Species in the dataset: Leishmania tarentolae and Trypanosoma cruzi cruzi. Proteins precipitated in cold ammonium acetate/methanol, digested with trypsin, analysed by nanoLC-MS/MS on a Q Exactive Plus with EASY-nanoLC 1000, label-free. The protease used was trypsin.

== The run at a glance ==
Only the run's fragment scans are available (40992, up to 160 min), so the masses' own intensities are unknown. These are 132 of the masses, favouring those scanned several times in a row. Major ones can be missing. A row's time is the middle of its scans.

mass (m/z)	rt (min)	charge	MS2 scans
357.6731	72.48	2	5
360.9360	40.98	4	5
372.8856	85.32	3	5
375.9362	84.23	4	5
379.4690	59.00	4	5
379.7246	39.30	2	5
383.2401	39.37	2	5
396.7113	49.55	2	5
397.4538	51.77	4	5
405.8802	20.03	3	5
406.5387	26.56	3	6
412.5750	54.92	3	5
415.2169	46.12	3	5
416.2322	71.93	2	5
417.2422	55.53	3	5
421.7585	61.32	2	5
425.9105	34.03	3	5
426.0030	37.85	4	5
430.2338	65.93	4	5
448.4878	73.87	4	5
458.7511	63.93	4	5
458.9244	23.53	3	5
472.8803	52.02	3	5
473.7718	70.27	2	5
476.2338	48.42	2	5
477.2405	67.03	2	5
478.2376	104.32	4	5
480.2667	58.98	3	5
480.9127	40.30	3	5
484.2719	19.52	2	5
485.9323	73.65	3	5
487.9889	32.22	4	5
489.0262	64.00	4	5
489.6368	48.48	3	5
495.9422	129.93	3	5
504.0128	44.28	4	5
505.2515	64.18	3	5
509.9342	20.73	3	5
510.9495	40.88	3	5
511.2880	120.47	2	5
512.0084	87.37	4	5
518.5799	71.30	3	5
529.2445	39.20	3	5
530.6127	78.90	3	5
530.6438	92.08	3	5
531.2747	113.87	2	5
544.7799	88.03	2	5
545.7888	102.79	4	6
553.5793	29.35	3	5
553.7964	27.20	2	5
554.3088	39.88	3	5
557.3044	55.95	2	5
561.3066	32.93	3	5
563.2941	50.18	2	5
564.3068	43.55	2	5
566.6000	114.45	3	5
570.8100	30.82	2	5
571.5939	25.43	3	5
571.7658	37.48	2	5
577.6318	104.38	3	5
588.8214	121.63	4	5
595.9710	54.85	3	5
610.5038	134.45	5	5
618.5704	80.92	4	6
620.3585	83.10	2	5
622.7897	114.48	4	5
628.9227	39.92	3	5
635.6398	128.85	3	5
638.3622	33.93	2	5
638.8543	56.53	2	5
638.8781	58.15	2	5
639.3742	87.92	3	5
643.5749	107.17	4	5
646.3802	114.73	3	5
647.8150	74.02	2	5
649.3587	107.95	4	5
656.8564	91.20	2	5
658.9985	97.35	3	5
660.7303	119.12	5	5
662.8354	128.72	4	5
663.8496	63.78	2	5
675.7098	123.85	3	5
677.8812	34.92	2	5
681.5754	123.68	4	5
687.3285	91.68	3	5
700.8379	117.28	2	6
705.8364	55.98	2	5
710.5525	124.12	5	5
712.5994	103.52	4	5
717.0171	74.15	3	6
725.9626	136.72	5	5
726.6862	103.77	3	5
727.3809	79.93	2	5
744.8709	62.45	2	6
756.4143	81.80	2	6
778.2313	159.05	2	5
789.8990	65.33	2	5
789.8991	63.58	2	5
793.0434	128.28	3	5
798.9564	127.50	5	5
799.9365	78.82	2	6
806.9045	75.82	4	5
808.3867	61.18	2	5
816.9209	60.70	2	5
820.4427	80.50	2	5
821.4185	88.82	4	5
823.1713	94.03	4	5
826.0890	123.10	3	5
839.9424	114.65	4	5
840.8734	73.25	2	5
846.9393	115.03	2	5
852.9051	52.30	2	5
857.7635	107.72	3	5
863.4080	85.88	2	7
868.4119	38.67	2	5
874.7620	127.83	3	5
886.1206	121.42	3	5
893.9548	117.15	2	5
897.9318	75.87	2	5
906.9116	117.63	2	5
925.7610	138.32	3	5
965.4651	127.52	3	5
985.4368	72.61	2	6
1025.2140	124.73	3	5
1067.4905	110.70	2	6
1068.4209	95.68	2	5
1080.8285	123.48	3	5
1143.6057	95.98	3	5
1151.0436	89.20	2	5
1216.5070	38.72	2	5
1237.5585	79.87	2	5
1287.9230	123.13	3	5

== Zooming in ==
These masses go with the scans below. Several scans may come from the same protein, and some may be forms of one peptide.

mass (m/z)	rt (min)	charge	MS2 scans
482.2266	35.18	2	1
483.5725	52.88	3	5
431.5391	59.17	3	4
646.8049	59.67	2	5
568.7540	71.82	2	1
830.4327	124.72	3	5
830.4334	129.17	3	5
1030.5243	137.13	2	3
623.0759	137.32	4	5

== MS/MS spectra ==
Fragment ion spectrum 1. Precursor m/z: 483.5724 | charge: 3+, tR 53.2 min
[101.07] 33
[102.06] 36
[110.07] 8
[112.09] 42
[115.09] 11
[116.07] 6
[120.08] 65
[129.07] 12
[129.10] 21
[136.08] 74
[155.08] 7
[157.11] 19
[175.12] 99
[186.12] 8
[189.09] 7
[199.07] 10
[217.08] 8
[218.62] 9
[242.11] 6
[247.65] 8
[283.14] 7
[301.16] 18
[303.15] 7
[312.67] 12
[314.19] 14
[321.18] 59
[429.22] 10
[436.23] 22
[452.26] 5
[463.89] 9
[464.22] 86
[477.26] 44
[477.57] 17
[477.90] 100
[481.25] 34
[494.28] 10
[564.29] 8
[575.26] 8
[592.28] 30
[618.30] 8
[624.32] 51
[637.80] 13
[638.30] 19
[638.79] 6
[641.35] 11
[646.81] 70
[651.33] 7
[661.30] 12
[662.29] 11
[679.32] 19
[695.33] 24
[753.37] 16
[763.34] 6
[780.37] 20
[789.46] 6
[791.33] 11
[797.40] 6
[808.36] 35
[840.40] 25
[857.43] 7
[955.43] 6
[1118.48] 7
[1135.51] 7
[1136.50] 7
Peak identities: 477.90 (precursor-NH3 3+), 175.12 (y1), 464.22 (b4), 136.08 (Imm-Y), 646.81 (y10 2+), 120.08 (Imm-F), 321.18 (y4 2+), 624.32 (y4-NH3), 477.26 (y3-NH3), 112.09 (Imm-R-NH3), 102.06 (Imm-E), 808.36 (b7), 101.07 (Imm-Q), 592.28 (b5), 840.40 (y6-NH3), 436.23 (a4), 780.37 (a7), 157.11 (y1-H2O), 638.30 (y10-NH3 2+), 679.32 (b6), 301.16 (b3), 477.57 (precursor-H2O 3+), 753.37 (y5-NH3), 314.19 (y2-NH3), 637.80 (b10 2+), 312.67 (y4-NH3 2+), 661.30 (b6-H2O), 641.35 (y4), 662.29 (b6-NH3), 791.33 (b7-NH3), 199.07 (internal SE-H2O), 494.28 (y3), 429.22 (y6 2+), 618.30 (y9 2+), 564.29 (a5), 575.26 (b5-NH3), 217.08 (internal SE), 247.65 (y3 2+), 857.43 (y6), 1118.48 (b9), 651.33 (a6), 189.09 (internal SE-CO), 955.43 (b8)
Best match: RGSYQSEFYRR - 0.99
Protein: pyruvate dehydrogenase (acetyl-transferring) (LtaPh_1813400, A0A640KF87)

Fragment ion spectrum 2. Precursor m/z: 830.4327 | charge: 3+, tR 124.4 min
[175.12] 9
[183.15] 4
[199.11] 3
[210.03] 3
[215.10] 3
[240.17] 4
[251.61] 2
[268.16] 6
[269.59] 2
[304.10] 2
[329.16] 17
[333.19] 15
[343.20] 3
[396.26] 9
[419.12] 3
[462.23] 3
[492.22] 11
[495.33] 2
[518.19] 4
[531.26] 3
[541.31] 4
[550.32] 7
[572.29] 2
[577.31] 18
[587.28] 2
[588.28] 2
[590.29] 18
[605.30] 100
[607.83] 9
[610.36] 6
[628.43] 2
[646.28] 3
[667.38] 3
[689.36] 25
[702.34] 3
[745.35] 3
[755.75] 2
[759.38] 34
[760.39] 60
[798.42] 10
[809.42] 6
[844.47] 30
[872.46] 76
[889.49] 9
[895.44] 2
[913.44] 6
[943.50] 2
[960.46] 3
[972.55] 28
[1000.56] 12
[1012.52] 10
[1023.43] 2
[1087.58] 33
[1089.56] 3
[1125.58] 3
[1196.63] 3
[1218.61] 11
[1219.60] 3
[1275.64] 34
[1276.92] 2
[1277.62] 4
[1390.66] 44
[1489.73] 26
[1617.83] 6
Peak identities: 605.30 (b5), 872.46 (b8), 760.39 (y7), 1390.66 (y13), 1275.64 (y12), 759.38 (b7), 1087.58 (y10), 844.47 (a8), 972.55 (y9), 1489.73 (y14), 689.36 (y6), 577.31 (a5), 590.29 (y5), 329.16 (b3), 333.19 (y3), 1000.56 (b9), 1218.61 (y11), 492.22 (b4), 607.83 (b11 2+), 175.12 (y1), 396.26 (internal PGIK), 550.32 (b10 2+), 1617.83 (y15), 268.16 (internal IPG), 809.42 (y15 2+), 610.36 (internal PGIKVD), 541.31 (b10-H2O 2+), 462.23 (y4), 343.20 (internal KVD), 419.12 (internal DGMD), 215.10 (internal VD), 304.10 (internal DGM), 495.33 (internal PGIKV), 588.28 (b5-NH3)
Best match: RGDYIPGIKVDGMDVLAVQEGTR - 0.99
Protein: pyruvate dehydrogenase (acetyl-transferring) (LtaPh_1813400, A0A640KF87)

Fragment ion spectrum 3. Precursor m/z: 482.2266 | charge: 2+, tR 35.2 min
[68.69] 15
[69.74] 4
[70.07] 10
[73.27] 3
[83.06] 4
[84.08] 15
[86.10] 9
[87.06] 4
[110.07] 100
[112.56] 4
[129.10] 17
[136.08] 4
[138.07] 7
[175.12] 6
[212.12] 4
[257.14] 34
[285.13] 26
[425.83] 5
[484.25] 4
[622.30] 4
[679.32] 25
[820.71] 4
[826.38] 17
Peak identities: 110.07 (Imm-H), 257.14 (a2), 285.13 (b2), 679.32 (y7), 826.38 (y8), 175.12 (y1), 622.30 (y6)
Best match: HFGMGTSAR - 0.99
Protein: pyruvate dehydrogenase (acetyl-transferring) (LtaPh_1813400, A0A640KF87)

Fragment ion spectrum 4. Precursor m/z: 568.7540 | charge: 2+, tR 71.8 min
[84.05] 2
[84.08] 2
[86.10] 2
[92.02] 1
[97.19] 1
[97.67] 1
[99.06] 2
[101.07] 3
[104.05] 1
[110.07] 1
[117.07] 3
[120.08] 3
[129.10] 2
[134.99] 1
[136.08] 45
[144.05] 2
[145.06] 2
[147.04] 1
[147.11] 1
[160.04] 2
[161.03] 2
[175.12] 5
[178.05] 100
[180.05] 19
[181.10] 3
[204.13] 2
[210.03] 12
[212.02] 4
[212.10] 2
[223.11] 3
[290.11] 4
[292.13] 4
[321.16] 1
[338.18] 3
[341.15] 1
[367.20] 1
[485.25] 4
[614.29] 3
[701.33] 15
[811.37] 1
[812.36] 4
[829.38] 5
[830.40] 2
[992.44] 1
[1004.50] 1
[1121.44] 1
Peak identities: 136.08 (Imm-Y), 701.33 (y5), 829.38 (y6), 175.12 (y1), 485.25 (y3), 812.36 (y6-NH3), 290.11 (b3-H2O), 101.07 (Imm-Q), 614.29 (y4), 117.07 (a2), 120.08 (Imm-F), 338.18 (y2), 84.05 (Imm-E-H2O), 145.06 (b2), 321.16 (y2-NH3), 992.44 (y7), 811.37 (y6-H2O)
Best match: GSYQSEFYR - 0.99
Protein: pyruvate dehydrogenase (acetyl-transferring) (LtaPh_1813400, A0A640KF87)

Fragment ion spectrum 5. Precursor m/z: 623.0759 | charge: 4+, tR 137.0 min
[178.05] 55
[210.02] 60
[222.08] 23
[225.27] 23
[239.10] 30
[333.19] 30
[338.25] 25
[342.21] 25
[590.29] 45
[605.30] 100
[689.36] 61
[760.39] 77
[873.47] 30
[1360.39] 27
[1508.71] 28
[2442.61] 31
Same neutral mass as scan 2, in a different charge state, but 13 min later. The peaks in common include scan 2's b5, y3, y5, y6 and y7.
Peak identities: 605.30 (b5), 760.39 (y7), 689.36 (y6), 590.29 (y5), 873.47 (y8), 333.19 (y3)
Best match: RGDYIPGIKVDGMDVLAVQEGTR - 0.90
Protein: pyruvate dehydrogenase (acetyl-transferring) (LtaPh_1813400, A0A640KF87)

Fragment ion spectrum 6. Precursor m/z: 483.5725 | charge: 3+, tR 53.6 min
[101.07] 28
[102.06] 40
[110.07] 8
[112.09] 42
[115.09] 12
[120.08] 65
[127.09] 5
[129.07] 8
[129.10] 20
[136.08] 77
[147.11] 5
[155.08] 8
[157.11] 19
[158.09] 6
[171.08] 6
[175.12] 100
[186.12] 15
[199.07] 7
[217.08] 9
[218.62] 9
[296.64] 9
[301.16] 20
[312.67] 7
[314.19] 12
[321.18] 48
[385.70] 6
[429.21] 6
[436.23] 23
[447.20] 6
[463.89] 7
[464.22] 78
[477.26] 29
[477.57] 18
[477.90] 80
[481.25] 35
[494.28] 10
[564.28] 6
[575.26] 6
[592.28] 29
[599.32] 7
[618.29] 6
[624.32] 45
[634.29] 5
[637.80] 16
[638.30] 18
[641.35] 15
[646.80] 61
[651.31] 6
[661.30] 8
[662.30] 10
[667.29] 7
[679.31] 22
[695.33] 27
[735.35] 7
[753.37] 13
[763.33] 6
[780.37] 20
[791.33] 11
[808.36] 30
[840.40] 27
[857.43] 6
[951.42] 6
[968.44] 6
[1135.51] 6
The same precursor as scan 1 and at about the same time. Shared peaks include that scan's y1, y3, y4, y4 2+, y6, y6 2+, y9 2+ and y10 2+.
Peak identities: 175.12 (y1), 477.90 (precursor-NH3 3+), 464.22 (b4), 136.08 (Imm-Y), 120.08 (Imm-F), 646.80 (y10 2+), 321.18 (y4 2+), 624.32 (y4-NH3), 112.09 (Imm-R-NH3), 102.06 (Imm-E), 808.36 (b7), 592.28 (b5), 477.26 (y3-NH3), 101.07 (Imm-Q), 840.40 (y6-NH3), 436.23 (a4), 679.31 (b6), 301.16 (b3), 157.11 (y1-H2O), 638.30 (y10-NH3 2+), 477.57 (precursor-H2O 3+), 637.80 (b10 2+), 641.35 (y4), 753.37 (y5-NH3), 314.19 (y2-NH3), 791.33 (b7-NH3), 494.28 (y3), 296.64 (b5 2+), 217.08 (internal SE), 661.30 (b6-H2O), 199.07 (internal SE-H2O), 312.67 (y4-NH3 2+), 575.26 (b5-NH3), 158.09 (y1-NH3), 385.70 (y5 2+), 429.21 (y6 2+), 857.43 (y6), 618.29 (y9 2+), 447.20 (b4-NH3), 564.28 (a5)
Best match: RGSYQSEFYRR - 0.99
Protein: pyruvate dehydrogenase (acetyl-transferring) (LtaPh_1813400, A0A640KF87)

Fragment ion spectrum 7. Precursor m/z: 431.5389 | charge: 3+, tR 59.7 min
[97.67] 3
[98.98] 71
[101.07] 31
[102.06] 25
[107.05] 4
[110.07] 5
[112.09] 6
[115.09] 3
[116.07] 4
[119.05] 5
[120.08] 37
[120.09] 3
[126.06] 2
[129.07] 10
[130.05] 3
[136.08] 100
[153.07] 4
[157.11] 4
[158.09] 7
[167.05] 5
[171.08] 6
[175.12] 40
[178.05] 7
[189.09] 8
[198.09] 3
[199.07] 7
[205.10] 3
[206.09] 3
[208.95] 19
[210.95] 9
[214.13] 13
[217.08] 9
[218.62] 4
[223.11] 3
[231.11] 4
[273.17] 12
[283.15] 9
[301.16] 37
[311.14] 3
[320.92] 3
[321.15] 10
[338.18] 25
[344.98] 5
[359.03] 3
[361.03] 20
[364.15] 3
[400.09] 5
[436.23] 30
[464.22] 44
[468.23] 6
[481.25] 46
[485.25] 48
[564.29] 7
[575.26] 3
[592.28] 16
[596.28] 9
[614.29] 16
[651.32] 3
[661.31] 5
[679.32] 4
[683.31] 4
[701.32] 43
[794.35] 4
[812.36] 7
Compared with scan 1, the neutral mass is about 156.10 Da lighter. Shared peaks include scan 1's b3, b4, b5, b6 and y1. Shifted by that mass: that scan's y3 to 338.18 (y2 here), y4 to 485.25 (y3 here), y6 to 701.32 (y5 here).
Peak identities: 136.08 (Imm-Y), 485.25 (y3), 464.22 (b4), 701.32 (y5), 175.12 (y1), 120.08 (Imm-F), 301.16 (b3), 101.07 (Imm-Q), 436.23 (a4), 338.18 (y2), 102.06 (Imm-E), 592.28 (b5), 614.29 (y4), 214.13 (b2), 273.17 (a3), 321.15 (y2-NH3), 596.28 (y4-H2O), 217.08 (internal SE), 189.09 (internal SE-CO), 158.09 (y1-NH3), 564.29 (a5), 199.07 (internal SE-H2O), 812.36 (y6-NH3), 468.23 (y3-NH3), 112.09 (Imm-R-NH3), 661.31 (b6-H2O), 679.32 (b6), 683.31 (y5-H2O), 157.11 (y1-H2O), 575.26 (b5-NH3), 651.32 (a6), 364.15 (internal SEF), 311.14 (internal FY)
Best match: RGSYQSEFYR - 0.99
Protein: pyruvate dehydrogenase (acetyl-transferring) (LtaPh_1813400, A0A640KF87)

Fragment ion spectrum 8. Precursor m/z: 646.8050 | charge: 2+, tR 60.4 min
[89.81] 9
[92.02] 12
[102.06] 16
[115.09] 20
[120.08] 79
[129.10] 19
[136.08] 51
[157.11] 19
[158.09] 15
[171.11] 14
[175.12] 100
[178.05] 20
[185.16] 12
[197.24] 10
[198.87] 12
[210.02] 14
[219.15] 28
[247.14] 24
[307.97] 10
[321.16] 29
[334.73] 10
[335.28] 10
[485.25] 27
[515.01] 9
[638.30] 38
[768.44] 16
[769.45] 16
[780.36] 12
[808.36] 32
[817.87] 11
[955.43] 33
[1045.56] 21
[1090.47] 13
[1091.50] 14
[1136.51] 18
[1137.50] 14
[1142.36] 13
Relative to scan 1, the neutral mass is about 156.10 Da lighter. Shared peaks include scan 1's b7, b8 and y1. Shifted by that mass: scan 1's y4 to 485.25 (y3 here).
Peak identities: 175.12 (y1), 120.08 (Imm-F), 136.08 (Imm-Y), 638.30 (precursor-NH3 2+), 955.43 (b8), 808.36 (b7), 321.16 (y2-NH3), 485.25 (y3), 157.11 (y1-H2O), 1136.51 (y9), 102.06 (Imm-E), 158.09 (y1-NH3)
Best match: RGSYQSEFYR - 0.90
Protein: pyruvate dehydrogenase (acetyl-transferring) (LtaPh_1813400, A0A640KF87)

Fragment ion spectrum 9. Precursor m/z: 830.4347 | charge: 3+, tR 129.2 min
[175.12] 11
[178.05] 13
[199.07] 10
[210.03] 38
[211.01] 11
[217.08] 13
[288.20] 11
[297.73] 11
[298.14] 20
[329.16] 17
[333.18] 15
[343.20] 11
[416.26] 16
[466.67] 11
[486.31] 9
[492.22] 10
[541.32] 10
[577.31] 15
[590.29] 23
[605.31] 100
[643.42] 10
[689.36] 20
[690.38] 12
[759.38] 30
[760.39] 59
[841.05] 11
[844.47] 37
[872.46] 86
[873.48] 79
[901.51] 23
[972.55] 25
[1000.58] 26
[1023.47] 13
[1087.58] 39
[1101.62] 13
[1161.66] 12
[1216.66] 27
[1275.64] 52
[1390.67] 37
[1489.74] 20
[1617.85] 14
Same precursor as scan 2, but 5 min later. Recurring here: that scan's y6, y7, y9, y10, y12, y13, y14 and y15.
Peak identities: 605.31 (b5), 872.46 (b8), 873.48 (y8), 760.39 (y7), 1275.64 (y12), 1087.58 (y10), 1390.67 (y13), 844.47 (a8), 759.38 (b7), 972.55 (y9), 590.29 (y5), 689.36 (y6), 1489.74 (y14), 329.16 (b3), 577.31 (a5), 333.18 (y3), 1617.85 (y15), 175.12 (y1), 343.20 (internal KVD), 492.22 (b4), 541.32 (b10-H2O 2+)
Best match: RGDYIPGIKVDGMDVLAVQEGTR - 0.99
Protein: pyruvate dehydrogenase (acetyl-transferring) (LtaPh_1813400, A0A640KF87)

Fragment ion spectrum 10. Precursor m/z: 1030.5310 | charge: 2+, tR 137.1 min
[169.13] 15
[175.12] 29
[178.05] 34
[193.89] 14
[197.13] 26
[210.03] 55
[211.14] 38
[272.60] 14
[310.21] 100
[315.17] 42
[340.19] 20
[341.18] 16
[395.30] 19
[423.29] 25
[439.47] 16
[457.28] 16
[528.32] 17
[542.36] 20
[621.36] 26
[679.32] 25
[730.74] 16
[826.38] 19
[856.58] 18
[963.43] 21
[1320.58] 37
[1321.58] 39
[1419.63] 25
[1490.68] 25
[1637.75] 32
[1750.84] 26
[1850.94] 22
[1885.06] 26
Compared with scan 3, this peptide measures about 1096.61 Da heavier. The peaks in common include scan 3's y1, y7 and y8.
Peak identities: 310.21 (b3), 1321.58 (y12 M+1), 211.14 (b2), 1320.58 (y12), 1637.75 (y15), 175.12 (y1), 1750.84 (y16), 197.13 (internal PV), 423.29 (b4), 679.32 (y7), 1490.68 (y14), 1419.63 (y13), 963.43 (y9), 395.30 (a4), 826.38 (y8), 528.32 (internal PVIFA), 457.28 (internal PVIF), 169.13 (internal PV-CO)
Best match: LPVIFAVENNHFGMGTSAR - 0.90
Protein: pyruvate dehydrogenase (acetyl-transferring) (LtaPh_1813400, A0A640KF87)

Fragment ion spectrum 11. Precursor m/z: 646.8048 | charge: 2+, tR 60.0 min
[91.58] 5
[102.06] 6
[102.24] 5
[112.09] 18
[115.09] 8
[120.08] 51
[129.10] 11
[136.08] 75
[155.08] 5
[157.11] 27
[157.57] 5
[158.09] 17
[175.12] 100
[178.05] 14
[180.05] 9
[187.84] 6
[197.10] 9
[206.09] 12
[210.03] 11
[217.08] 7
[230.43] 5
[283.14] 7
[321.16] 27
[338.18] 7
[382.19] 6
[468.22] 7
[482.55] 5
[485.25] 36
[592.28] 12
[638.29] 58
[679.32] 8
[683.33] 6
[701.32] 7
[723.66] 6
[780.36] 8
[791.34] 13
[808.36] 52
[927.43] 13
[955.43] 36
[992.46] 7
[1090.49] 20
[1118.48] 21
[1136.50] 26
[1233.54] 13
Same neutral mass as scan 7, at another charge and at about the same time. Shared peaks include scan 7's b5, b6, y1, y2, y3 and y5.
Peak identities: 175.12 (y1), 136.08 (Imm-Y), 638.29 (precursor-NH3 2+), 808.36 (b7), 120.08 (Imm-F), 955.43 (b8), 485.25 (y3), 157.11 (y1-H2O), 321.16 (y2-NH3), 1136.50 (y9), 1118.48 (b9), 1090.49 (a9), 112.09 (Imm-R-NH3), 158.09 (y1-NH3), 927.43 (a8), 791.34 (b7-NH3), 592.28 (b5), 197.10 (b2-NH3), 780.36 (a7), 679.32 (b6), 701.32 (y5), 992.46 (y7), 338.18 (y2), 217.08 (internal SE), 468.22 (y3-NH3), 102.06 (Imm-E)
Best match: RGSYQSEFYR - 0.99
Protein: pyruvate dehydrogenase (acetyl-transferring) (LtaPh_1813400, A0A640KF87)

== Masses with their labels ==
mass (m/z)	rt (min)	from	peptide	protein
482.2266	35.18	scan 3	HFGMGTSAR	pyruvate dehydrogenase (acetyl-transferring) (A0A640KF87)
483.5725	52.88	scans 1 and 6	RGSYQSEFYRR	pyruvate dehydrogenase (acetyl-transferring) (A0A640KF87)
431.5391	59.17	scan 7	RGSYQSEFYR	pyruvate dehydrogenase (acetyl-transferring) (A0A640KF87)
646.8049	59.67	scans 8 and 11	RGSYQSEFYR	pyruvate dehydrogenase (acetyl-transferring) (A0A640KF87)
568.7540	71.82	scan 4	GSYQSEFYR	pyruvate dehydrogenase (acetyl-transferring) (A0A640KF87)
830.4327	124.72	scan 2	RGDYIPGIKVDGMDVLAVQEGTR	pyruvate dehydrogenase (acetyl-transferring) (A0A640KF87)
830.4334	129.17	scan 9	RGDYIPGIKVDGMDVLAVQEGTR	pyruvate dehydrogenase (acetyl-transferring) (A0A640KF87)
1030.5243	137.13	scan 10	LPVIFAVENNHFGMGTSAR	pyruvate dehydrogenase (acetyl-transferring) (A0A640KF87)
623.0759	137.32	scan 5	RGDYIPGIKVDGMDVLAVQEGTR	pyruvate dehydrogenase (acetyl-transferring) (A0A640KF87)

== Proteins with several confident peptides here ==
- Scans 1, 2, 3, 4, 5, 6, 7, 8, 9, 10 and 11: 6 peptides of pyruvate dehydrogenase (acetyl-transferring) (LtaPh_1813400, A0A640KF87). These scans cover residues 207-258 of its 378 residues.